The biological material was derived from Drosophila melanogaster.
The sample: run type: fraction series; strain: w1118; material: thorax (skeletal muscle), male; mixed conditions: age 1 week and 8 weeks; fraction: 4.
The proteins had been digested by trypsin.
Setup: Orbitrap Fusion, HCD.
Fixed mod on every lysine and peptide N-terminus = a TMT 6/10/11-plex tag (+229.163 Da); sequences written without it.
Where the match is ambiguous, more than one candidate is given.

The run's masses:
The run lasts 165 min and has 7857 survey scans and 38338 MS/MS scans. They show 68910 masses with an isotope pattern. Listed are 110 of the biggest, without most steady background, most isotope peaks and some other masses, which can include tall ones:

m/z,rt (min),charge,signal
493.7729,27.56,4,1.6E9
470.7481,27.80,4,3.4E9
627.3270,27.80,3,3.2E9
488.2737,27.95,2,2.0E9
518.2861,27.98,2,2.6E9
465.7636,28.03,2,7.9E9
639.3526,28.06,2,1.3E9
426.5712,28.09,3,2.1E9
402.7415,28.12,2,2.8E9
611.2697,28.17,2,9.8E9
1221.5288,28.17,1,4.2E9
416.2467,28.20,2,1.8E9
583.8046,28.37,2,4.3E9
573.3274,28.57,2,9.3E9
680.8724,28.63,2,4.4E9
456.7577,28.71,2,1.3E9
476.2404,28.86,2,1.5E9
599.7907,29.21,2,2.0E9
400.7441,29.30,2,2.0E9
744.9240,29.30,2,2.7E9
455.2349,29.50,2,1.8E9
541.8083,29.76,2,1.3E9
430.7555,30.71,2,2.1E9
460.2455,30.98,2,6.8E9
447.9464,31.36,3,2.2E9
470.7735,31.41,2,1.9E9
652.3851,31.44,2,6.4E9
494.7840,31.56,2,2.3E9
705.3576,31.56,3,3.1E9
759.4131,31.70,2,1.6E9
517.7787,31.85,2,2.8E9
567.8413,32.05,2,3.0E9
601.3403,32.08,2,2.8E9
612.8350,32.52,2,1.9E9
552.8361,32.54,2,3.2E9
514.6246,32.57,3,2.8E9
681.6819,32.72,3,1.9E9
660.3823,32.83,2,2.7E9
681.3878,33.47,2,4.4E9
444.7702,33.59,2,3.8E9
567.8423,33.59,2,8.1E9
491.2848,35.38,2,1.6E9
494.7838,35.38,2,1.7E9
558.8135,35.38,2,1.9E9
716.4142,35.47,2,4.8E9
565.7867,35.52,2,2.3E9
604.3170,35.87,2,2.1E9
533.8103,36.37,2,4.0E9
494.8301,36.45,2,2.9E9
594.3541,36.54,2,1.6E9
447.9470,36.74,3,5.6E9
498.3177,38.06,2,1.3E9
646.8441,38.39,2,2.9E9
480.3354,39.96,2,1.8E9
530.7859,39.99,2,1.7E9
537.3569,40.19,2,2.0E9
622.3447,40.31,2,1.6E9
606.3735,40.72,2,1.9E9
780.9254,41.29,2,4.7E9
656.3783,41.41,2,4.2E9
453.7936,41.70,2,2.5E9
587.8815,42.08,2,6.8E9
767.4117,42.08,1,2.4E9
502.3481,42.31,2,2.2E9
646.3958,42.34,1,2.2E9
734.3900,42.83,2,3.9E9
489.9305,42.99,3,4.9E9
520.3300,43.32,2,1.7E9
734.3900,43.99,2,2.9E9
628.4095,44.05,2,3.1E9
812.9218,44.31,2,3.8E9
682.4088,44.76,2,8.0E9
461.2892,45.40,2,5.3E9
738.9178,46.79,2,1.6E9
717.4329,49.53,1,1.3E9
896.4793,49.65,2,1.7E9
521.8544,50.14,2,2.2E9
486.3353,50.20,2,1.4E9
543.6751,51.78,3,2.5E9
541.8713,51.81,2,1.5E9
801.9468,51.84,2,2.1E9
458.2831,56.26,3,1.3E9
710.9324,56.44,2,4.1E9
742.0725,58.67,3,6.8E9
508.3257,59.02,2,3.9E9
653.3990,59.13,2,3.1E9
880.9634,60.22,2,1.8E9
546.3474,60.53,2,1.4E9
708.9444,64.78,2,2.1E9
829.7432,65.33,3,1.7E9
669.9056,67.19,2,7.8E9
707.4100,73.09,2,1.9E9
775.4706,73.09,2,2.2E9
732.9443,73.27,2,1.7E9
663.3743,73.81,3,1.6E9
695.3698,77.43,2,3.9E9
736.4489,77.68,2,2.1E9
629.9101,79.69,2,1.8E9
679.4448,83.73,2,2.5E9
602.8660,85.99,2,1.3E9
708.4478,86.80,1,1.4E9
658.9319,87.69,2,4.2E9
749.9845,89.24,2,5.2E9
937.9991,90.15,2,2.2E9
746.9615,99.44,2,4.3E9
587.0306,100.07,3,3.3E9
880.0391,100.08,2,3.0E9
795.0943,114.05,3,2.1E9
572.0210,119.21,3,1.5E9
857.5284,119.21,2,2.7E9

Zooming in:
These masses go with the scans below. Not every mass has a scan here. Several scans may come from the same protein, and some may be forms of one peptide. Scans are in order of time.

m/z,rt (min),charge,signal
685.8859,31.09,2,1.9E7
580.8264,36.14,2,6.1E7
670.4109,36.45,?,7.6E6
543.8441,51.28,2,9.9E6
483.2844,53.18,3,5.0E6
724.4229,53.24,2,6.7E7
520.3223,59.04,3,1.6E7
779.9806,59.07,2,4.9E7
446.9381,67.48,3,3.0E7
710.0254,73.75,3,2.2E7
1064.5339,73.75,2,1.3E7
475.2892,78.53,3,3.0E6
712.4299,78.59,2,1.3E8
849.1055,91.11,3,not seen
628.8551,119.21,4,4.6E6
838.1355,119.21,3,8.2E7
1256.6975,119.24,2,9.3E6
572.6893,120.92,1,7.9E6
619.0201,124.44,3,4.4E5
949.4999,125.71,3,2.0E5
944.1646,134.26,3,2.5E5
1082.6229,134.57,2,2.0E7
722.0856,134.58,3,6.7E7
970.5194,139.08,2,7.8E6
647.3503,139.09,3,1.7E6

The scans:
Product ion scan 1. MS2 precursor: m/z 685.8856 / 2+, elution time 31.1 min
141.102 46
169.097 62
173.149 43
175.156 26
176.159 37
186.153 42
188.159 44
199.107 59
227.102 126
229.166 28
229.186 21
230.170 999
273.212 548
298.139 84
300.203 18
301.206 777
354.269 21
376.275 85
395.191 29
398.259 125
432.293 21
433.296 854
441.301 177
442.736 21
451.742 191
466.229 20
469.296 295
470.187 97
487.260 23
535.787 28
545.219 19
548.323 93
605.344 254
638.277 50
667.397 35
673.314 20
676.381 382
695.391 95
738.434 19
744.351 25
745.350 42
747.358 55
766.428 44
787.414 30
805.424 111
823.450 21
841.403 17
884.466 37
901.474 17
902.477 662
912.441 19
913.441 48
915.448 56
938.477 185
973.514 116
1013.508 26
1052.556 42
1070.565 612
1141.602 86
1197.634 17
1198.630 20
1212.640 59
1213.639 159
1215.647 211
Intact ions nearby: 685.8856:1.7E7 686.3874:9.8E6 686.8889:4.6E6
Explained peaks: 141.102 = int PA-CO | 169.097 = int PA | 199.107 = int PE-CO | 227.102 = int PE | 230.170 = whole tag | 273.212 = a1 | 298.139 = int APE | 301.206 = b1 | 376.275 = y1 | 395.191 = int PAPE | 398.259 = b2 | 433.296 = y2 | 441.301 = a3 | 442.736 = y7-H2O++ | 451.742 = y7++ | 466.229 = int PAPEA | 469.296 = b3 | 470.187 = int PEAGD | 487.260 = y8++ | 535.787 = y9++ | 548.323 = y3 | 605.344 = y4 | 667.397 = a5 | 676.381 = y5 | 695.391 = b5 | 738.434 = a6 | 766.428 = b6 | 787.414 = y6-H2O | 805.424 = y6 | 823.450 = b7 | 884.466 = y7-H2O | 902.477 = y7 | 938.477 = b8 | 973.514 = y8 | 1052.556 = y9-H2O | 1070.565 = y9
Peptide: APAPEAGDGK 0.99
Protein: Heat shock protein 27 (Hsp27, P02518)

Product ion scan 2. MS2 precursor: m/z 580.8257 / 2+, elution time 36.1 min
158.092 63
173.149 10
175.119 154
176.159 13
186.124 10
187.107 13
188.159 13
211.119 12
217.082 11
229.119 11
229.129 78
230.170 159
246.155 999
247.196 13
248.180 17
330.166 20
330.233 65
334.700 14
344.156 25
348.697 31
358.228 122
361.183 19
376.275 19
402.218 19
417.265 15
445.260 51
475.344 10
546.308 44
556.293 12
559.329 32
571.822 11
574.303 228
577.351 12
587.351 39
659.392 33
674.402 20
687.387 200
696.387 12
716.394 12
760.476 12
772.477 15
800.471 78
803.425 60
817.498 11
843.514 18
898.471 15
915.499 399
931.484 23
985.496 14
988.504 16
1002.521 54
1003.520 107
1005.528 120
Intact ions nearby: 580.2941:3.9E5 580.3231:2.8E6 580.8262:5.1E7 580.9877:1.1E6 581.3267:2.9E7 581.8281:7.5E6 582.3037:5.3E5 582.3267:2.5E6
Explained peaks: 158.092 = y1-NH3 | 175.119 = y1 | 217.082 = int SE | 229.119 = int LD | 229.129 = y2-NH3 | 230.170 = whole tag | 246.155 = y2 | 330.166 = int SEL | 330.233 = a1 | 344.156 = y3-NH3 | 358.228 = b1 | 361.183 = y3 | 402.218 = y7++ | 417.265 = a2 | 445.260 = b2 | 546.308 = a3 | 556.293 = b3-H2O | 571.822 = parent-H2O++ | 574.303 = b3 | 587.351 = y5 | 659.392 = a4 | 687.387 = b4 | 716.394 = y6 | 772.477 = a5 | 800.471 = b5 | 803.425 = y7 | 898.471 = b6-NH3 | 915.499 = b6
Peptide: QSELLDAR 0.99
Protein: Drosophila dodeca-satellite protein 1 (Dp1, Q9U982)

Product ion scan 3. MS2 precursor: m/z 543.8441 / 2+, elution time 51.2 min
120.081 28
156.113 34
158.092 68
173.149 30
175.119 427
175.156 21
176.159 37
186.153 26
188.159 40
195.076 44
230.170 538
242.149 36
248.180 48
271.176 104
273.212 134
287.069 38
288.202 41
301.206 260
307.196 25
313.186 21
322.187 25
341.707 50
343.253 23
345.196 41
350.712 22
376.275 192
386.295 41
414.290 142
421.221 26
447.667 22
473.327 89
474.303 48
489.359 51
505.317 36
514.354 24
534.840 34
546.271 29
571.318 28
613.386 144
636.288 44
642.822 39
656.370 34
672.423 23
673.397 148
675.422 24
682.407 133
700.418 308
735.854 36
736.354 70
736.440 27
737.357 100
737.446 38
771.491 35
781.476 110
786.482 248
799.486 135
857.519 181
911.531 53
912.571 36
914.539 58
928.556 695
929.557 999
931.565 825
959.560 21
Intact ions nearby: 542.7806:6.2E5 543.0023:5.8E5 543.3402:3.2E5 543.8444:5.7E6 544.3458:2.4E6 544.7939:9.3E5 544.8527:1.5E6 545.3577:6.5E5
Explained peaks: 158.092 = y1-NH3 | 175.119 = y1 | 230.170 = whole tag | 271.176 = y2-NH3 | 273.212 = a1 | 288.202 = y2 | 301.206 = b1 | 313.186 = int LQA | 386.295 = a2 | 414.290 = b2 | 474.303 = y4 | 514.354 = a3 | 534.840 = parent-H2O++ | 613.386 = b4 | 656.370 = y6-NH3 | 672.423 = a5 | 673.397 = y6 | 682.407 = b5-H2O | 700.418 = b5 | 771.491 = a6 | 781.476 = b6-H2O | 786.482 = y7 | 799.486 = b6 | 912.571 = b7
Peptide: ALQASVLR 0.98
Protein: Fructose-bisphosphate aldolase (Ald1, P07764)

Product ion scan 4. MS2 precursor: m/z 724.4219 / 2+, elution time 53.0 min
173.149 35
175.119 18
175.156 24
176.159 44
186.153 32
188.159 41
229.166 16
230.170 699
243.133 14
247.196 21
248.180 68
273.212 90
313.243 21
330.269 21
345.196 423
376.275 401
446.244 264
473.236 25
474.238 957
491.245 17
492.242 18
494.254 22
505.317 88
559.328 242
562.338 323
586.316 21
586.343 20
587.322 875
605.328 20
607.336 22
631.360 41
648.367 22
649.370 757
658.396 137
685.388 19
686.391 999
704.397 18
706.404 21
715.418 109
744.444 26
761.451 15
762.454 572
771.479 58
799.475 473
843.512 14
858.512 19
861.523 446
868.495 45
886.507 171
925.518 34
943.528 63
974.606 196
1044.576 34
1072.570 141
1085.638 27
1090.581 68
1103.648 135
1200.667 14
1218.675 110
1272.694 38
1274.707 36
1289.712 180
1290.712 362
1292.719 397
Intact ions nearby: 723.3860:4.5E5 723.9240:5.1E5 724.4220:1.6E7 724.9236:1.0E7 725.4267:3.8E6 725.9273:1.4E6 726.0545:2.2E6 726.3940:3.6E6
Explained peaks: 230.170 = whole tag | 243.133 = int EI | 345.196 = b1 | 376.275 = y1 | 446.244 = a2 | 474.238 = b2 | 505.317 = y2 | 559.328 = a3 | 562.338 = y3 | 587.322 = b3 | 631.360 = y4-H2O | 649.370 = y4 | 658.396 = a4 | 686.391 = b4 | 715.418 = parent-H2O++ | 744.444 = y5-H2O | 762.454 = y5 | 771.479 = a5 | 799.475 = b5 | 843.512 = y6-H2O | 858.512 = a6 | 861.523 = y6 | 868.495 = b6-H2O | 886.507 = b6 | 925.518 = b7-H2O | 943.528 = b7 | 974.606 = y7 | 1044.576 = a8 | 1072.570 = b8 | 1085.638 = y8-H2O | 1103.648 = y8
Peptide: DEIVISGEK 0.99
Protein: Drosophila dodeca-satellite protein 1 (Dp1, Q9U982)

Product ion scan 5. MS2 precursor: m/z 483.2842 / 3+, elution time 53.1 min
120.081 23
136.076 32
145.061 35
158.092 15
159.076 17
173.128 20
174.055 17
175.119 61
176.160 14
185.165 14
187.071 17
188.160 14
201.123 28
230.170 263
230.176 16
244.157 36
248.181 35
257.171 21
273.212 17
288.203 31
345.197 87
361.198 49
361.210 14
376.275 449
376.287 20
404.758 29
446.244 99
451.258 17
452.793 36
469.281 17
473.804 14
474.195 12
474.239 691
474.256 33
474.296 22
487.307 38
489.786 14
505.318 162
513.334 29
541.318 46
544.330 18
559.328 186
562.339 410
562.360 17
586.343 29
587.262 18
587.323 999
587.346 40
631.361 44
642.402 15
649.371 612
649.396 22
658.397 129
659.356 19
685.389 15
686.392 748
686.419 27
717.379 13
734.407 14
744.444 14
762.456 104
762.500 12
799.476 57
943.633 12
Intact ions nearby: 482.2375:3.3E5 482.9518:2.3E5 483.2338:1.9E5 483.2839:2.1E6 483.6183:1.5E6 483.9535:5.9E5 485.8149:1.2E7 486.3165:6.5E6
Same neutral mass as scan 4, in a different charge state and at about the same time. Recurring here: that scan's b3, b4, b5, y1, y2, y3, y4 and y5.
Explained peaks: 145.061 = int SG | 159.076 = int GE-CO | 173.128 = int IS-CO | 187.071 = int GE | 201.123 = int IS | 230.170 = whole tag | 244.157 = y2-H2O++ | 345.197 = b1 | 376.275 = y1 | 446.244 = a2 | 474.239 = b2 | 487.307 = y2-H2O | 505.318 = y2 | 544.330 = y3-H2O | 559.328 = a3 | 562.339 = y3 | 587.323 = b3 | 631.361 = y4-H2O | 649.371 = y4 | 658.397 = a4 | 686.392 = b4 | 744.444 = y5-H2O | 762.456 = y5 | 799.476 = b5
Peptide: DEIVISGEK 0.99
Protein: Drosophila dodeca-satellite protein 1 (Dp1, Q9U982)

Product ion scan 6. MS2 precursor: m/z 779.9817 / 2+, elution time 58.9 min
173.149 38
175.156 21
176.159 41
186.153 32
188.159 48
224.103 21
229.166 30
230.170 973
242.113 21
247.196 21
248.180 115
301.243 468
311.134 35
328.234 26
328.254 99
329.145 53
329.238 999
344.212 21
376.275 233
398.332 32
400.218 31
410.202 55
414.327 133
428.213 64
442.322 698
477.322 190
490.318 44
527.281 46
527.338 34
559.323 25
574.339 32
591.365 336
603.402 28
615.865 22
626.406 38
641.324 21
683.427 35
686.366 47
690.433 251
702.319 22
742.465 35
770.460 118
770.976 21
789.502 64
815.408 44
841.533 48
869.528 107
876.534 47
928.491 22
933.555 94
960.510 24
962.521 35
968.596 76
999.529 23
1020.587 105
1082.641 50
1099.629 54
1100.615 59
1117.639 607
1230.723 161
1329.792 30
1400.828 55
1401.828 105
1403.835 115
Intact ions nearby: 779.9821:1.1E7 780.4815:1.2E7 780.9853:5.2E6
Explained peaks: 224.103 = int PSG-H2O | 230.170 = whole tag | 242.113 = int PSG | 301.243 = a1 | 329.145 = int PSGS | 329.238 = b1 | 376.275 = y1 | 400.218 = int SVVN | 414.327 = a2 | 428.213 = int PSGSV | 442.322 = b2 | 477.322 = y2 | 527.281 = int PSGSVV | 559.323 = y9++ | 574.339 = y3-NH3 | 591.365 = y3 | 615.865 = y10++ | 626.406 = b4 | 683.427 = b5 | 690.433 = y4 | 742.465 = a6 | 770.460 = b6 | 770.976 = parent-H2O++ | 789.502 = y5 | 841.533 = a7 | 869.528 = b7 | 876.534 = y6 | 933.555 = y7 | 968.596 = b8 | 1020.587 = y8 | 1082.641 = b9 | 1099.629 = y9-H2O | 1100.615 = y9-NH3 | 1117.639 = y9 | 1230.723 = y10
Peptide: VLPSGSVVNTK 0.99
Protein: Babos, isoform A (babos, Q9W258)

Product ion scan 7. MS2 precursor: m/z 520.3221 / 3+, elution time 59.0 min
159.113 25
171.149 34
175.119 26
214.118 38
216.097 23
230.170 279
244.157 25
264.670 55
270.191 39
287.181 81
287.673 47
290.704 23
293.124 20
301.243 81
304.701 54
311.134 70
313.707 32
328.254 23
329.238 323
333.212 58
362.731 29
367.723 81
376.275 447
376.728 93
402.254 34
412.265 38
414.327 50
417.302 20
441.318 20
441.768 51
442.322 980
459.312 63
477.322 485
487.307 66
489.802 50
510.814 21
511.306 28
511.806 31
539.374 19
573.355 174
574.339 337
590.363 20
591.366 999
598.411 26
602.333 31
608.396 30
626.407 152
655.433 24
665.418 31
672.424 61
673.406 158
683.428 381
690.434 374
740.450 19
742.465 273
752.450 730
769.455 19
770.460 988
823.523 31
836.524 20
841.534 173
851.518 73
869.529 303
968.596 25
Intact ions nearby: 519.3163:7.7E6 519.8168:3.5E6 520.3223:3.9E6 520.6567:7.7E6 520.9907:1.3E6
The same neutral mass as scan 6, in a different charge state and at about the same time. Recurring here: that scan's b5, b6, b7, b8, y1, y2, y3 and y4.
Explained peaks: 214.118 = int VN | 216.097 = int NT | 230.170 = whole tag | 287.181 = y3-H2O++ | 287.673 = y3-NH3++ | 301.243 = a1 | 329.238 = b1 | 376.275 = y1 | 414.327 = a2 | 442.322 = b2 | 459.312 = y2-H2O | 477.322 = y2 | 539.374 = b3 | 573.355 = y3-H2O | 574.339 = y3-NH3 | 591.366 = y3 | 598.411 = a4 | 608.396 = b4-H2O | 626.407 = b4 | 655.433 = a5 | 665.418 = b5-H2O | 672.424 = y4-H2O | 673.406 = y4-NH3 | 683.428 = b5 | 690.434 = y4 | 742.465 = a6 | 752.450 = b6-H2O | 770.460 = b6 | 841.534 = a7 | 851.518 = b7-H2O | 869.529 = b7 | 968.596 = b8
Peptide: VLPSGSVVNTK 0.99
Protein: Babos, isoform A (babos, Q9W258)

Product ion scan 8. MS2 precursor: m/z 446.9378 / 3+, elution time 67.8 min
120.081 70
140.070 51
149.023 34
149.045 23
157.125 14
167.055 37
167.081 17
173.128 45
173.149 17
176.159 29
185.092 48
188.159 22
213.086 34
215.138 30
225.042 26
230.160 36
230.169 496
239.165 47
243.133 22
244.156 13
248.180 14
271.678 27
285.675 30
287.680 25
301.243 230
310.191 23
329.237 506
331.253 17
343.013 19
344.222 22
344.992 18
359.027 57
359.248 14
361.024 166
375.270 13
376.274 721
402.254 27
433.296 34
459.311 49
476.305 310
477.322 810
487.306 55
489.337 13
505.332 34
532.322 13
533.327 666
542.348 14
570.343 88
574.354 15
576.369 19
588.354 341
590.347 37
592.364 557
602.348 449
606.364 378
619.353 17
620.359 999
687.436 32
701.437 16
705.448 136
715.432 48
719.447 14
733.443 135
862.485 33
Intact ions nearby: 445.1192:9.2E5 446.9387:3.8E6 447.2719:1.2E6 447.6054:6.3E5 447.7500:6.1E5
Explained peaks: 120.081 = immonium F | 215.138 = int LE-CO | 230.160 = y2-H2O++ | 230.169 = whole tag | 239.165 = y2++ | 243.133 = int LE | 301.243 = a1 | 329.237 = b1 | 359.248 = y1-NH3 | 376.274 = y1 | 459.311 = y2-H2O | 476.305 = b2 | 477.322 = y2 | 505.332 = a3 | 533.327 = b3 | 588.354 = y3-H2O | 592.364 = a4 | 602.348 = b4-H2O | 606.364 = y3 | 620.359 = b4 | 701.437 = y4-H2O | 705.448 = a5 | 715.432 = b5-H2O | 719.447 = y4 | 733.443 = b5 | 862.485 = b6
Peptide: VFGSLETK 0.99
Protein: Voltage-dependent anion-selective channel (porin, Q94920)

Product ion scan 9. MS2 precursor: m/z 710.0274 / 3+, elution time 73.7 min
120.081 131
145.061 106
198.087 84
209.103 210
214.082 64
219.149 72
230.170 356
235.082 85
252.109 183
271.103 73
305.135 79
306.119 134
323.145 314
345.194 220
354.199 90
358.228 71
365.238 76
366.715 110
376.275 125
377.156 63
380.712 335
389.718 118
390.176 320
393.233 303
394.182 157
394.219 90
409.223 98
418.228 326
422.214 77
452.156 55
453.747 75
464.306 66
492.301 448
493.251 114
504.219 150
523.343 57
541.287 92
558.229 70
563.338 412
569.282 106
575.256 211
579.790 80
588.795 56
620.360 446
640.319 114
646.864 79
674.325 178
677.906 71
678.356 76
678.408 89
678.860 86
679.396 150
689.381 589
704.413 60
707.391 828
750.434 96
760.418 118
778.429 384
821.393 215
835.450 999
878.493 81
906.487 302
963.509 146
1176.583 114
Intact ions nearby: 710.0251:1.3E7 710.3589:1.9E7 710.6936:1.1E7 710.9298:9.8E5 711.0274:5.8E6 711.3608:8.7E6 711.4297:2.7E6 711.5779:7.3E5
Explained peaks: 120.081 = immonium F | 145.061 = int GS | 209.103 = int HA | 230.170 = whole tag | 252.109 = int NH | 323.145 = int ANH | 365.238 = a1 | 390.176 = y3 | 393.233 = b1 | 394.182 = int ANHA | 422.214 = int VANH | 464.306 = a2 | 492.301 = b2 | 504.219 = y4 | 558.229 = y5-NH3 | 563.338 = b3 | 575.256 = y5 | 620.360 = b4 | 674.325 = y6 | 679.396 = a5 | 689.381 = b5-H2O | 707.391 = b5 | 750.434 = a6 | 760.418 = b6-H2O | 778.429 = b6 | 821.393 = y7 | 835.450 = b7 | 878.493 = a8 | 906.487 = b8 | 963.509 = b9 | 1176.583 = b12-H2O
Peptide: YVAGSAGAGSGSLFVANHAY 0.99
Protein: Fructose-bisphosphate aldolase (Ald1, P07764)

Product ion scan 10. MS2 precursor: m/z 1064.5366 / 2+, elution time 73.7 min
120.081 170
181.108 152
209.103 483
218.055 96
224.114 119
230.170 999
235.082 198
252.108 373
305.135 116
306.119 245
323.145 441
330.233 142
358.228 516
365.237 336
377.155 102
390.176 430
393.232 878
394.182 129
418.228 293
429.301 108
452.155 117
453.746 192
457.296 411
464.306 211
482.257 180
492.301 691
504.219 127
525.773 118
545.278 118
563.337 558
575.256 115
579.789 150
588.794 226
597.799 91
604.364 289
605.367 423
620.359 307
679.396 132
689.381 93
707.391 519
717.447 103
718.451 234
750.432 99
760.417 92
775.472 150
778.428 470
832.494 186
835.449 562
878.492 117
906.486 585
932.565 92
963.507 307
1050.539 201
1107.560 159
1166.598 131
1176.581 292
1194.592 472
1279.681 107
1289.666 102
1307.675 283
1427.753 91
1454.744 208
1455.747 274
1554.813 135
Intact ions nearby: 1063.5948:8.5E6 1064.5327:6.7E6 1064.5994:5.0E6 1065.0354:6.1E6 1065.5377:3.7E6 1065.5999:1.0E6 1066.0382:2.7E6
The same neutral mass as scan 9, in a different charge state and at about the same time. Recurring here: scan 9's b5, b6, b7, b8, b9, y3, y4 and y5.
Explained peaks: 120.081 = immonium F | 181.108 = int HA-CO | 209.103 = int HA | 224.114 = int NH-CO | 230.170 = whole tag | 252.108 = int NH | 323.145 = int ANH | 365.237 = a1 | 390.176 = y3 | 393.232 = b1 | 394.182 = int ANHA | 464.306 = a2 | 492.301 = b2 | 504.219 = y4 | 563.337 = b3 | 575.256 = y5 | 620.359 = b4 | 679.396 = a5 | 689.381 = b5-H2O | 707.391 = b5 | 750.432 = a6 | 760.417 = b6-H2O | 778.428 = b6 | 835.449 = b7 | 878.492 = a8 | 906.486 = b8 | 963.507 = b9 | 1050.539 = b10 | 1107.560 = b11 | 1166.598 = a12 | 1176.581 = b12-H2O | 1194.592 = b12 | 1279.681 = a13 | 1289.666 = b13-H2O | 1307.675 = b13 | 1454.744 = b14 | 1455.747 = b14 13C
Peptide: YVAGSAGAGSGSLFVANHAY 0.99
Protein: Fructose-bisphosphate aldolase (Ald1, P07764)

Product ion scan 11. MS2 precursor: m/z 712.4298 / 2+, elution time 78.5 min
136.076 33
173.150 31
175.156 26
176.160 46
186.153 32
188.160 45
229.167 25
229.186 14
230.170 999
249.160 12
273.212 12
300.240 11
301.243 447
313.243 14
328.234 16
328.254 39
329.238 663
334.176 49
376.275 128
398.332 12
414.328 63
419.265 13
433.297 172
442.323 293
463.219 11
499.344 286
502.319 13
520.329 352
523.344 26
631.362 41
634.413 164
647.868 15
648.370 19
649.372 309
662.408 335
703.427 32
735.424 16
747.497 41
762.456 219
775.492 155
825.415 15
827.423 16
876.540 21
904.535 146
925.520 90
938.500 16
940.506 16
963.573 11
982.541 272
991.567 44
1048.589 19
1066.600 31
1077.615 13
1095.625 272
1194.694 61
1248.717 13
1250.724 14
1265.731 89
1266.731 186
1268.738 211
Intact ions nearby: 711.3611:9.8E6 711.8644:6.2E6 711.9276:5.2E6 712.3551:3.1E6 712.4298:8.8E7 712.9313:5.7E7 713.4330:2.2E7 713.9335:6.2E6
Explained peaks: 136.076 = immonium Y | 230.170 = whole tag | 301.243 = a1 | 329.238 = b1 | 334.176 = int LGY | 376.275 = y1 | 414.328 = a2 | 433.297 = y2 | 442.323 = b2 | 463.219 = int GYIE | 499.344 = b3 | 502.319 = y3-H2O | 520.329 = y3 | 631.362 = y4-H2O | 634.413 = a4 | 649.372 = y4 | 662.408 = b4 | 703.427 = parent-H2O++ | 747.497 = a5 | 762.456 = y5 | 775.492 = b5 | 876.540 = a6 | 904.535 = b6 | 925.520 = y6 | 963.573 = a7 | 982.541 = y7 | 991.567 = b7 | 1048.589 = b8 | 1077.615 = y8-H2O | 1095.625 = y8
Peptide: VLGYIESGK 0.99
Protein: Uncharacterized protein, isoform B (CT19744, A0A0B4K6I6)

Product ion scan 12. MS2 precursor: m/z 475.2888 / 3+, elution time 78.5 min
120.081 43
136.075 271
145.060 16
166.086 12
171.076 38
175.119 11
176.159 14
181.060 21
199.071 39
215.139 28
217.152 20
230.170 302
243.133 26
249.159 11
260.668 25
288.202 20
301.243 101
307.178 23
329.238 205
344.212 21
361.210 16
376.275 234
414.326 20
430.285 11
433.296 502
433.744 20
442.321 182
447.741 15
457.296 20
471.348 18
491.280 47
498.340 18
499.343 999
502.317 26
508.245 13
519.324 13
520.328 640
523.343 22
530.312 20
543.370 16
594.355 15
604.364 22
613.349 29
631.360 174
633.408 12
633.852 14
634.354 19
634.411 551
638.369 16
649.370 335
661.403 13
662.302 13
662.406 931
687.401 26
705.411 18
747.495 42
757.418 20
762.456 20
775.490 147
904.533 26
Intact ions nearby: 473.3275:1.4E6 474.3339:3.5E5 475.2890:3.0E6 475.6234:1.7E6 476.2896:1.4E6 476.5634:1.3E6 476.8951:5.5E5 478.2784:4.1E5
The same neutral mass as scan 11, at another charge and at about the same time. Recurring here: that scan's b4, b5, b6, y1, y2, y3, y4 and y5.
Explained peaks: 136.075 = immonium Y | 145.060 = int SG | 215.139 = int IE-CO | 217.152 = y2++ | 230.170 = whole tag | 243.133 = int IE | 260.668 = y3++ | 301.243 = a1 | 329.238 = b1 | 376.275 = y1 | 414.326 = a2 | 433.296 = y2 | 442.321 = b2 | 471.348 = a3 | 499.343 = b3 | 502.317 = y3-H2O | 520.328 = y3 | 631.360 = y4-H2O | 634.411 = a4 | 649.370 = y4 | 662.406 = b4 | 747.495 = a5 | 762.456 = y5 | 775.490 = b5 | 904.533 = b6
Peptide: VLGYIESGK 0.99
Protein: Uncharacterized protein, isoform B (CT19744, A0A0B4K6I6)

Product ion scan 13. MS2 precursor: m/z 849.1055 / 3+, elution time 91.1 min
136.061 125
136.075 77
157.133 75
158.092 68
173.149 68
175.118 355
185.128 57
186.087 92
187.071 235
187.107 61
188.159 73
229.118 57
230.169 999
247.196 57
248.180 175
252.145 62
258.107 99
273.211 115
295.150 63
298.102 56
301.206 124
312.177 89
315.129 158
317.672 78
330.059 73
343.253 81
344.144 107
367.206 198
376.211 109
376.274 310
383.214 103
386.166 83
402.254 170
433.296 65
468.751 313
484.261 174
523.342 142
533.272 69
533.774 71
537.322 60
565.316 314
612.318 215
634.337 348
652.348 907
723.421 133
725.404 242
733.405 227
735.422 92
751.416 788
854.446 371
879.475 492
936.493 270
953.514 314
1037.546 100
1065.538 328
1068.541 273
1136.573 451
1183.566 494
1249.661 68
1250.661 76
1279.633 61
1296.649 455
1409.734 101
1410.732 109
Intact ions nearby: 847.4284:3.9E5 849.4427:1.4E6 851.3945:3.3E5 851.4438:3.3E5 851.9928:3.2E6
Explained peaks: 136.075 = immonium Y | 157.133 = int AI-CO | 158.092 = y1-NH3 | 175.118 = y1 | 185.128 = int AI | 186.087 = int QG | 187.071 = int GE | 187.107 = int SV | 229.118 = int LD | 230.169 = whole tag | 258.107 = int GEA | 273.211 = a1 | 295.150 = y2-NH3 | 301.206 = b1 | 312.177 = y2 | 315.129 = int QGE | 344.144 = int LDD | 383.214 = y3 | 386.166 = int QGEA | 402.254 = b2 | 468.751 = y8-NH3++ | 484.261 = y4 | 537.322 = a3 | 565.316 = b3 | 612.318 = y5 | 634.337 = b4-H2O | 652.348 = b4 | 723.421 = a5 | 725.404 = y6 | 733.405 = b5-H2O | 751.416 = b5 | 854.446 = y7 | 879.475 = b6 | 936.493 = b7 | 953.514 = y8 | 1037.546 = a8 | 1065.538 = b8 | 1068.541 = y9 | 1136.573 = b9 | 1183.566 = y10 | 1249.661 = b10 | 1250.661 = b10 13C | 1279.633 = y11-NH3 | 1296.649 = y11 | 1409.734 = y12 | 1410.732 = y12 13C
Peptide: ATYSVQGEAILDDVELQTAHR 0.99
Protein: Laminin subunit gamma-1 (LanB2, P15215)

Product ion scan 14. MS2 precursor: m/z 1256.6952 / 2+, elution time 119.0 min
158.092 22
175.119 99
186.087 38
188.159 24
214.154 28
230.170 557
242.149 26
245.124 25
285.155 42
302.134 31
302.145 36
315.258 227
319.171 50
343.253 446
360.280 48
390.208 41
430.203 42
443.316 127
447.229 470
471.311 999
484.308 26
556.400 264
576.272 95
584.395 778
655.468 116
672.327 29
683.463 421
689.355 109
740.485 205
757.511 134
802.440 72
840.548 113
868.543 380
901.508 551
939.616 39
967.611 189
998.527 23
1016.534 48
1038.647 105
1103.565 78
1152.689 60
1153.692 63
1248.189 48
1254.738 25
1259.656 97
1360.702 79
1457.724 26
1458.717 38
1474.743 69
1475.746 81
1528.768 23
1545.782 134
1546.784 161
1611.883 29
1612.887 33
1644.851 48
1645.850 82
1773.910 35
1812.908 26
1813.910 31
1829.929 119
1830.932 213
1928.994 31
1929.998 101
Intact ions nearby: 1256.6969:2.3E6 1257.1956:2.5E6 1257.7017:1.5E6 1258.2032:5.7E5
Explained peaks: 158.092 = y1-NH3 | 175.119 = y1 | 186.087 = int GQ | 214.154 = int QL-CO | 230.170 = whole tag | 242.149 = int QL | 245.124 = y2-NH3 | 285.155 = int VGQ | 302.134 = int VSD | 302.145 = y3-NH3 | 315.258 = a1 | 319.171 = y3 | 343.253 = b1 | 390.208 = y4 | 430.203 = y5-NH3 | 443.316 = a2 | 447.229 = y5 | 471.311 = b2 | 556.400 = a3 | 576.272 = y6 | 584.395 = b3 | 655.468 = a4 | 672.327 = y7-NH3 | 683.463 = b4 | 689.355 = y7 | 740.485 = b5 | 802.440 = y8 | 840.548 = a6 | 868.543 = b6 | 901.508 = y9 | 939.616 = a7 | 967.611 = b7 | 998.527 = y10-H2O | 1016.534 = y10 | 1038.647 = b8 | 1103.565 = y11 | 1152.689 = b9 | 1153.692 = b9 13C | 1248.189 = parent-NH3++ | 1259.656 = y13 | 1360.702 = y14 | 1457.724 = y15-NH3 | 1458.717 = y15-NH3 13C | 1474.743 = y15 | 1475.746 = y15 13C | 1528.768 = y16-NH3 | 1545.782 = y16 | 1546.784 = y16 13C | 1611.883 = b14 | 1612.887 = b14 13C | 1644.851 = y17 | 1645.850 = y17 13C | 1812.908 = y19-NH3 | 1813.910 = y19-NH3 13C | 1829.929 = y19 | 1830.932 = y19 13C | 1928.994 = y20
Peptide: LQLVGQVANTGVSDVILEGAGSR 0.99
Protein: Laminin subunit gamma-1 (LanB2, P15215)

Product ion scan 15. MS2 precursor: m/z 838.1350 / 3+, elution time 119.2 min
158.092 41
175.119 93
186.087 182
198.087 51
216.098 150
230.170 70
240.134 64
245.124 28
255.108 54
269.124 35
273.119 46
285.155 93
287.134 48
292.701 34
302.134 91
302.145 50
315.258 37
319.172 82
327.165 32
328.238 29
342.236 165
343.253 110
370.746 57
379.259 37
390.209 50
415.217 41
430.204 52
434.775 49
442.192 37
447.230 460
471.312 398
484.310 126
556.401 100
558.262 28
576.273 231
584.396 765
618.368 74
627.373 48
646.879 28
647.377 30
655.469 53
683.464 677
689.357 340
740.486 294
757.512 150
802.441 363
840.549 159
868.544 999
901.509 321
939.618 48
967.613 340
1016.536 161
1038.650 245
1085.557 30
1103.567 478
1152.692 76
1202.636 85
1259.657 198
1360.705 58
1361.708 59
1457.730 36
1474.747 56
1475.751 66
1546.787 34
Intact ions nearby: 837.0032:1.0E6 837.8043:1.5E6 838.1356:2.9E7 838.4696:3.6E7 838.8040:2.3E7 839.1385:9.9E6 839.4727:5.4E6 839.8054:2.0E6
The same neutral mass as scan 14, at another charge and at about the same time. Recurring here: that scan's y7, y8, y9, y10, y11, y13, y14 and y15.
Explained peaks: 158.092 = y1-NH3 | 175.119 = y1 | 186.087 = int GQ | 198.087 = int NT-H2O | 216.098 = int NT | 230.170 = whole tag | 245.124 = y2-NH3 | 255.108 = int NTG-H2O | 269.124 = int ANT-H2O | 273.119 = int NTG | 285.155 = int VGQ | 287.134 = int ANT | 302.134 = int VSD | 302.145 = y3-NH3 | 315.258 = a1 | 319.172 = y3 | 343.253 = b1 | 390.209 = y4 | 415.217 = int SDVI | 430.204 = y5-NH3 | 447.230 = y5 | 471.312 = b2 | 556.401 = a3 | 558.262 = y6-H2O | 576.273 = y6 | 584.396 = b3 | 655.469 = a4 | 683.464 = b4 | 689.357 = y7 | 740.486 = b5 | 802.441 = y8 | 840.549 = a6 | 868.544 = b6 | 901.509 = y9 | 939.618 = a7 | 967.613 = b7 | 1016.536 = y10 | 1038.650 = b8 | 1103.567 = y11 | 1152.692 = b9 | 1202.636 = y12 | 1259.657 = y13 | 1360.705 = y14 | 1361.708 = y14 13C | 1457.730 = y15-NH3 | 1474.747 = y15 | 1475.751 = y15 13C
Peptide: LQLVGQVANTGVSDVILEGAGSR 0.99
Protein: Laminin subunit gamma-1 (LanB2, P15215)

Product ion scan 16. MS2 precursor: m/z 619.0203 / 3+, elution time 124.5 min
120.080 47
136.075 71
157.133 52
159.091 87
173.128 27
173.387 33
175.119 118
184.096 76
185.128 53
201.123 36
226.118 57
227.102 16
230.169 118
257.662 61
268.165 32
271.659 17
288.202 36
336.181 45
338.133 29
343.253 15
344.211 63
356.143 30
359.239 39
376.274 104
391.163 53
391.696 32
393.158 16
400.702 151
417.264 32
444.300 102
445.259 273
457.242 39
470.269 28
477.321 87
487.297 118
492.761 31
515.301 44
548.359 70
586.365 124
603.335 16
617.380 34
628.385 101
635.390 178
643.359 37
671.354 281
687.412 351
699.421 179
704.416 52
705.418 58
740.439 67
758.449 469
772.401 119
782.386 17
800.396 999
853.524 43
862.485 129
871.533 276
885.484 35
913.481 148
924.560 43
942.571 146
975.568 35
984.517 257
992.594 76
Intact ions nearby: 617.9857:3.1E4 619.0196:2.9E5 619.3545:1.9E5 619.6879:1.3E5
Explained peaks: 157.133 = int IA-CO | 173.128 = int TV-CO | 175.119 = y1 | 185.128 = int IA | 201.123 = int TV | 227.102 = int PE | 230.169 = whole tag | 288.202 = y2 | 338.133 = int PEE-H2O | 344.211 = b1 | 356.143 = int PEE | 359.239 = y3 | 417.264 = a2 | 445.259 = b2 | 470.269 = y4-NH3 | 487.297 = y4 | 586.365 = y5 | 643.359 = a4 | 671.354 = b4 | 687.412 = y6 | 740.439 = y7-H2O | 758.449 = y7 | 772.401 = a5 | 782.386 = b5-H2O | 800.396 = b5 | 853.524 = y8-H2O | 871.533 = y8 | 885.484 = a6 | 913.481 = b6 | 924.560 = y9-H2O | 942.571 = y9 | 984.517 = b7
Peptide: NTPEEIALATVQALR 0.99
Protein: Fructose-bisphosphate aldolase (Ald1, P07764)

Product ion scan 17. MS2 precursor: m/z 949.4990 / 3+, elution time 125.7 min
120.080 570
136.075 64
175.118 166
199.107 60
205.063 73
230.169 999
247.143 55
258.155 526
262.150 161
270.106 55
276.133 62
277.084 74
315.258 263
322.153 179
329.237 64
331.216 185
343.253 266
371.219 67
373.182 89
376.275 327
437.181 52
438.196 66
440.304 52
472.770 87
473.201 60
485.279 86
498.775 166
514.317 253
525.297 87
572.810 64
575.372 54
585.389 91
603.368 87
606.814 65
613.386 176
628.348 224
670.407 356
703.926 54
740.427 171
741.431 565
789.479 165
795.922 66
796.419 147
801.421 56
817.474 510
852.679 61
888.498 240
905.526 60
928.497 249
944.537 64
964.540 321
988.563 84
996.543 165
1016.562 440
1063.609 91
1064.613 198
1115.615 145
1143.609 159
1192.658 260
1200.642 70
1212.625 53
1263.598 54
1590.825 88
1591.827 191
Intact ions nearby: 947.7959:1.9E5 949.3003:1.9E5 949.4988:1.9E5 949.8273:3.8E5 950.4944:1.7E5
Explained peaks: 120.080 = immonium F | 175.118 = y1 | 230.169 = whole tag | 258.155 = y2-CH4SO | 315.258 = a1 | 322.153 = y2 | 343.253 = b1 | 373.182 = y3-CH4SO | 437.181 = y3 | 514.317 = b3 | 585.389 = a4 | 613.386 = b4 | 670.407 = b5 | 789.479 = a6 | 817.474 = b6 | 944.537 = y6-CH4SO | 964.540 = b7 | 1063.609 = b8 | 1192.658 = b9 | 1590.825 = y12-CH4SO
Peptide: IGNVGFFVEPTVFSDVKDDM(ox)R 0.95
Protein: Uncharacterized protein, isoform B (CT19744, A0A0B4K6I6)

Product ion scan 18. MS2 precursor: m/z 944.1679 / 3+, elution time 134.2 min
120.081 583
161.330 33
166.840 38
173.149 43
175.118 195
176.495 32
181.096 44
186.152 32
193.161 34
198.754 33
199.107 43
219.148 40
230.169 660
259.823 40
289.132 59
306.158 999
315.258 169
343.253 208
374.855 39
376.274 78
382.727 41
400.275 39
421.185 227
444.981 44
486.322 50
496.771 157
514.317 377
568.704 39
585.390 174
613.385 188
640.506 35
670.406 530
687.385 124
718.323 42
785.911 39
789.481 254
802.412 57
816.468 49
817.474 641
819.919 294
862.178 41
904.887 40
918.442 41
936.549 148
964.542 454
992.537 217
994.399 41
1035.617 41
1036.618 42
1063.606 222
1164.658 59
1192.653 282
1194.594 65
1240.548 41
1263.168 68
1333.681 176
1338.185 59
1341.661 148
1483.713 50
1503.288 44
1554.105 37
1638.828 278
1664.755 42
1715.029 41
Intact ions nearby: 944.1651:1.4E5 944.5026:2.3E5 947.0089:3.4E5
Relative to scan 17, the neutral mass is about 15.99 Da lighter. The peaks in common include scan 17's b3, b4, b5, b6, b7, b8, b9 and y1. Moved by the same mass: scan 17's y2 to 306.158, y3 to 421.185.
Explained peaks: 120.081 = immonium F | 175.118 = y1 | 181.096 = int PT-H2O | 199.107 = int PT | 230.169 = whole tag | 289.132 = y2-NH3 | 306.158 = y2 | 315.258 = a1 | 343.253 = b1 | 400.275 = b2 | 421.185 = y3 | 486.322 = a3 | 496.771 = y6++ | 514.317 = b3 | 585.390 = a4 | 613.385 = b4 | 670.406 = b5 | 687.385 = int DVKD | 789.481 = a6 | 817.474 = b6 | 819.919 = y12++ | 936.549 = a7 | 964.542 = b7 | 992.537 = y6 | 1035.617 = a8 | 1036.618 = a8 13C | 1063.606 = b8 | 1164.658 = a9 | 1192.653 = b9 | 1194.594 = y8 | 1263.168 = b19++ | 1341.661 = y9 | 1638.828 = y12
Peptide: IGNVGFFVEPTVFSDVKDDMR 0.99
Protein: Uncharacterized protein, isoform B (CT19744, A0A0B4K6I6)

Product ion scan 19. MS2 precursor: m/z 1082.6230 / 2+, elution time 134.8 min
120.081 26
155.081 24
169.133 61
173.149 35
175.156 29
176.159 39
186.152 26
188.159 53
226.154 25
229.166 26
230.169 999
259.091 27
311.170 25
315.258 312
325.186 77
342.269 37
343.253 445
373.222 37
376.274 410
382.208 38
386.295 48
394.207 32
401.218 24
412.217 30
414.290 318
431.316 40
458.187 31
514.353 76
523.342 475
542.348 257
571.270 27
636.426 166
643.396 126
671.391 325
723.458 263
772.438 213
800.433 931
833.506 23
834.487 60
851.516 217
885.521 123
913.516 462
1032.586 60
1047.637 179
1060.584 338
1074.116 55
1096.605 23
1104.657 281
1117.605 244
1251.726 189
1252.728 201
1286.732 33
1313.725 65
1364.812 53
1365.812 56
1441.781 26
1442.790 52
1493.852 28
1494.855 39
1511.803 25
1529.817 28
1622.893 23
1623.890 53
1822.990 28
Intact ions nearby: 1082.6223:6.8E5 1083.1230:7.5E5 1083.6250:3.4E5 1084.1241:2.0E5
Explained peaks: 120.081 = immonium F | 155.081 = int GP | 230.169 = whole tag | 259.091 = int EE | 315.258 = a1 | 325.186 = int PVQ | 343.253 = b1 | 376.274 = y1 | 382.208 = int GPVQ | 386.295 = a2 | 401.218 = int FGPV | 412.217 = int PVQS | 414.290 = b2 | 458.187 = int AQEE | 514.353 = a3 | 523.342 = y2 | 542.348 = b3 | 636.426 = y3 | 643.396 = a4 | 671.391 = b4 | 723.458 = y4 | 772.438 = a5 | 800.433 = b5 | 833.506 = y5-H2O | 834.487 = y5-NH3 | 851.516 = y5 | 885.521 = a6 | 913.516 = b6 | 1032.586 = a7 | 1047.637 = y7 | 1060.584 = b7 | 1074.116 = parent-NH3++ | 1104.657 = y8 | 1117.605 = b8 | 1251.726 = y9 | 1252.728 = y9 13C | 1313.725 = b10 | 1364.812 = y10 | 1365.812 = y10 13C | 1441.781 = b11 | 1493.852 = y11 | 1494.855 = y11 13C | 1511.803 = b12-NH3 | 1622.893 = y12 | 1623.890 = b13-H2O
Peptide: IAQEEIFGPVQSIFK 0.99
Protein: Uncharacterized protein, isoform B (CT19744, A0A0B4K6I6)

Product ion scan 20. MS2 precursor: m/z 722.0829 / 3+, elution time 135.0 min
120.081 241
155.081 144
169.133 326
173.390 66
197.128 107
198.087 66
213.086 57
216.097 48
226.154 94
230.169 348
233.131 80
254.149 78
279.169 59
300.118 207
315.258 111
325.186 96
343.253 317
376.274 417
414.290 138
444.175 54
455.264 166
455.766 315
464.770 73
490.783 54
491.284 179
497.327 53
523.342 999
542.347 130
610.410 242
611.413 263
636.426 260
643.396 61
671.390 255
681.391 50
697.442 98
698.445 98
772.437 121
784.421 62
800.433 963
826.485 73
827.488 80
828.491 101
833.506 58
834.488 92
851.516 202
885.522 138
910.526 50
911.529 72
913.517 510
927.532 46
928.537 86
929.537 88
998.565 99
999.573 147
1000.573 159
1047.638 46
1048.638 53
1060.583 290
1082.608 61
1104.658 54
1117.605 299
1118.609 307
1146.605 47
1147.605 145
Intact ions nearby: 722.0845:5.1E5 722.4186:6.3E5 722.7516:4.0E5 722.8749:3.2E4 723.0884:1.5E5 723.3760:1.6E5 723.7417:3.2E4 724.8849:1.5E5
The same neutral mass as scan 19, in a different charge state and at about the same time. Recurring here: scan 19's b7, b8, y1, y2, y3, y5, y7 and y8.
Explained peaks: 120.081 = immonium F | 155.081 = int GP | 169.133 = int PV-CO | 197.128 = int PV | 198.087 = int QS-H2O | 216.097 = int QS | 230.169 = whole tag | 254.149 = int GPV | 315.258 = a1 | 325.186 = int PVQ | 343.253 = b1 | 376.274 = y1 | 414.290 = b2 | 523.342 = y2 | 542.347 = b3 | 636.426 = y3 | 643.396 = a4 | 671.390 = b4 | 772.437 = a5 | 800.433 = b5 | 833.506 = y5-H2O | 834.488 = y5-NH3 | 851.516 = y5 | 885.522 = a6 | 913.517 = b6 | 1047.638 = y7 | 1048.638 = y7 13C | 1060.583 = b7 | 1104.658 = y8 | 1117.605 = b8 | 1118.609 = b8 13C
Peptide: IAQEEIFGPVQSIFK 0.99
Protein: Uncharacterized protein, isoform B (CT19744, A0A0B4K6I6)

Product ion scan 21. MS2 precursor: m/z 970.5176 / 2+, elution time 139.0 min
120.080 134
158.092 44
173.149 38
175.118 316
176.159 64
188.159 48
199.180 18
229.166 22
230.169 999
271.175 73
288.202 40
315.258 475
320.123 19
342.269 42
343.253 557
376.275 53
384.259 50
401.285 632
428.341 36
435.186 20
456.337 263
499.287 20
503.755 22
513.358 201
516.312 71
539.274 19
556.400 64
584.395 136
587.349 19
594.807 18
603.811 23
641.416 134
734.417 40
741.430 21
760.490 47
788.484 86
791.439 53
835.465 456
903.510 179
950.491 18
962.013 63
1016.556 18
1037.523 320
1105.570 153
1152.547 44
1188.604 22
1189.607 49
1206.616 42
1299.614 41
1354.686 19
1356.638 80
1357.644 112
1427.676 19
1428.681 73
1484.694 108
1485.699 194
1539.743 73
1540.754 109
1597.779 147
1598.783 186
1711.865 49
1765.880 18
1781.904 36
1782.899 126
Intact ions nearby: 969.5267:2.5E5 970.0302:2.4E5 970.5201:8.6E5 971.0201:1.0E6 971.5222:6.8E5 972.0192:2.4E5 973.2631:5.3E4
Explained peaks: 120.080 = immonium F | 158.092 = y1-NH3 | 175.118 = y1 | 230.169 = whole tag | 271.175 = y2-NH3 | 288.202 = y2 | 315.258 = a1 | 320.123 = int GFD | 343.253 = b1 | 384.259 = y3-NH3 | 401.285 = y3 | 428.341 = a2 | 435.186 = int DTFA | 456.337 = b2 | 499.287 = y4-NH3 | 513.358 = b3 | 516.312 = y4 | 556.400 = a4 | 584.395 = b4 | 587.349 = y5 | 641.416 = b5 | 734.417 = y6 | 760.490 = a6 | 788.484 = b6 | 835.465 = y7 | 903.510 = b7 | 950.491 = y8 | 1037.523 = y9 | 1105.570 = b9 | 1152.547 = y10 | 1188.604 = b10-H2O | 1206.616 = b10 | 1299.614 = y11 | 1356.638 = y12 | 1357.644 = y12 13C | 1427.676 = y13 | 1484.694 = y14 | 1485.699 = y14 13C | 1539.743 = b13 | 1540.754 = b13 13C | 1597.779 = y15 | 1598.783 = y15 13C
Peptide: ILGAGFDSDTFADLLR 0.99
Protein: RNA polymerase II-associated protein 3 (spag, Q86PC1)

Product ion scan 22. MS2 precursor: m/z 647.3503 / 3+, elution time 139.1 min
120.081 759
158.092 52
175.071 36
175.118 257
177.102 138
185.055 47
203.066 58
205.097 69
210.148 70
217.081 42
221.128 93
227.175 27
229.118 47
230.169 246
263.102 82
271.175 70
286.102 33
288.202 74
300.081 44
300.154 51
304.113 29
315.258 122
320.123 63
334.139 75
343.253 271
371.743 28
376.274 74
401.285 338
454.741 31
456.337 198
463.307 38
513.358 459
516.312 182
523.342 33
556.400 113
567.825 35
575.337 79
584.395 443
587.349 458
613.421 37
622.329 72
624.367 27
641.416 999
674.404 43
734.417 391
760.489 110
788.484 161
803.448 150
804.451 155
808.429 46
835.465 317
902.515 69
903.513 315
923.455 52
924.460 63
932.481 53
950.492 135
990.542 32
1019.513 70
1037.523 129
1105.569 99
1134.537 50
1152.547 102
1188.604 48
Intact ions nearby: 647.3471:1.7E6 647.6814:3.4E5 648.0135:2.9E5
Same neutral mass as scan 21, at another charge and at about the same time. Shared peaks include scan 21's y3, y4, y5, y6, y7, y8, y9 and y10.
Explained peaks: 120.081 = immonium F | 158.092 = y1-NH3 | 175.071 = int DS-CO | 175.118 = y1 | 177.102 = int GF-CO | 185.055 = int DS-H2O | 203.066 = int DS | 205.097 = int GF | 217.081 = int DT | 227.175 = int LL | 229.118 = int DL | 230.169 = whole tag | 263.102 = int FD | 271.175 = y2-NH3 | 286.102 = int SDT-H2O | 288.202 = y2 | 300.154 = int ADL | 304.113 = int SDT | 315.258 = a1 | 320.123 = int GFD | 334.139 = int FAD | 343.253 = b1 | 401.285 = y3 | 456.337 = b2 | 513.358 = b3 | 516.312 = y4 | 556.400 = a4 | 584.395 = b4 | 587.349 = y5 | 613.421 = a5 | 641.416 = b5 | 734.417 = y6 | 760.489 = a6 | 788.484 = b6 | 835.465 = y7 | 903.513 = b7 | 932.481 = y8-H2O | 950.492 = y8 | 990.542 = b8 | 1019.513 = y9-H2O | 1037.523 = y9 | 1105.569 = b9 | 1134.537 = y10-H2O | 1152.547 = y10 | 1188.604 = b10-H2O
Peptide: ILGAGFDSDTFADLLR 0.99
Protein: RNA polymerase II-associated protein 3 (spag, Q86PC1)

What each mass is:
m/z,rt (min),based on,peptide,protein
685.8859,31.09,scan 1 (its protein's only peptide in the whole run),APAPEAGDGK,Hsp27 (rests on one peptide)
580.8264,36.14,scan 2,QSELLDAR,Dp1
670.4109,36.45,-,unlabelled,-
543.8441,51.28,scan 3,ALQASVLR,Ald1
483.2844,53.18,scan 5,DEIVISGEK,Dp1
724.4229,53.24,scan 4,DEIVISGEK,Dp1
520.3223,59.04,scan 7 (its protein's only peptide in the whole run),VLPSGSVVNTK,babos (rests on one peptide)
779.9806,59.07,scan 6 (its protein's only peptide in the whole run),VLPSGSVVNTK,babos (rests on one peptide)
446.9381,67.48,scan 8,VFGSLETK,porin
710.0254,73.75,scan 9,YVAGSAGAGSGSLFVANHAY,Ald1
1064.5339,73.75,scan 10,YVAGSAGAGSGSLFVANHAY,Ald1
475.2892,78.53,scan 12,VLGYIESGK,"Uncharacterized protein, isoform B (A0A0B4K6I6)"
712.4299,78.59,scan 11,VLGYIESGK,"Uncharacterized protein, isoform B (A0A0B4K6I6)"
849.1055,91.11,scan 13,ATYSVQGEAILDDVELQTAHR,LanB2
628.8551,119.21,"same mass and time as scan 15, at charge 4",LQLVGQVANTGVSDVILEGAGSR,LanB2
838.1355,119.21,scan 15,LQLVGQVANTGVSDVILEGAGSR,LanB2
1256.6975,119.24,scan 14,LQLVGQVANTGVSDVILEGAGSR,LanB2
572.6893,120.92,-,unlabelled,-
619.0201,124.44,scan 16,NTPEEIALATVQALR,Ald1
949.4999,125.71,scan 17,IGNVGFFVEPTVFSDVKDDM(ox)R,"Uncharacterized protein, isoform B (A0A0B4K6I6)"
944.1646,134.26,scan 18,IGNVGFFVEPTVFSDVKDDMR,"Uncharacterized protein, isoform B (A0A0B4K6I6)"
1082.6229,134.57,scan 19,IAQEEIFGPVQSIFK,"Uncharacterized protein, isoform B (A0A0B4K6I6)"
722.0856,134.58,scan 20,IAQEEIFGPVQSIFK,"Uncharacterized protein, isoform B (A0A0B4K6I6)"
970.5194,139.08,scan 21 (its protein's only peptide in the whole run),ILGAGFDSDTFADLLR,spag (rests on one peptide)
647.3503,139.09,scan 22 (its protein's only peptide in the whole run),ILGAGFDSDTFADLLR,spag (rests on one peptide)

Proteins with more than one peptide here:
- Scans 2, 4 and 5: 2 peptides of Drosophila dodeca-satellite protein 1 (Dp1, Q9U982). These scans cover residues 151-158 and 284-292 of its 1301 residues.
- Scans 3, 9, 10 and 16: 3 peptides of Fructose-bisphosphate aldolase (Ald1, P07764). These scans cover residues 243-257, 304-311 and 342-361 of its 361 residues.
- Scans 11, 12, 17, 18, 19 and 20: 3 peptides of Uncharacterized protein, isoform B (CT19744, A0A0B4K6I6). These scans cover residues 365-373 and 386-421 of its 508 residues.
- Scans 13, 14 and 15: 2 peptides of Laminin subunit gamma-1 (LanB2, P15215). These scans cover residues 600-622 and 677-697 of its 1639 residues.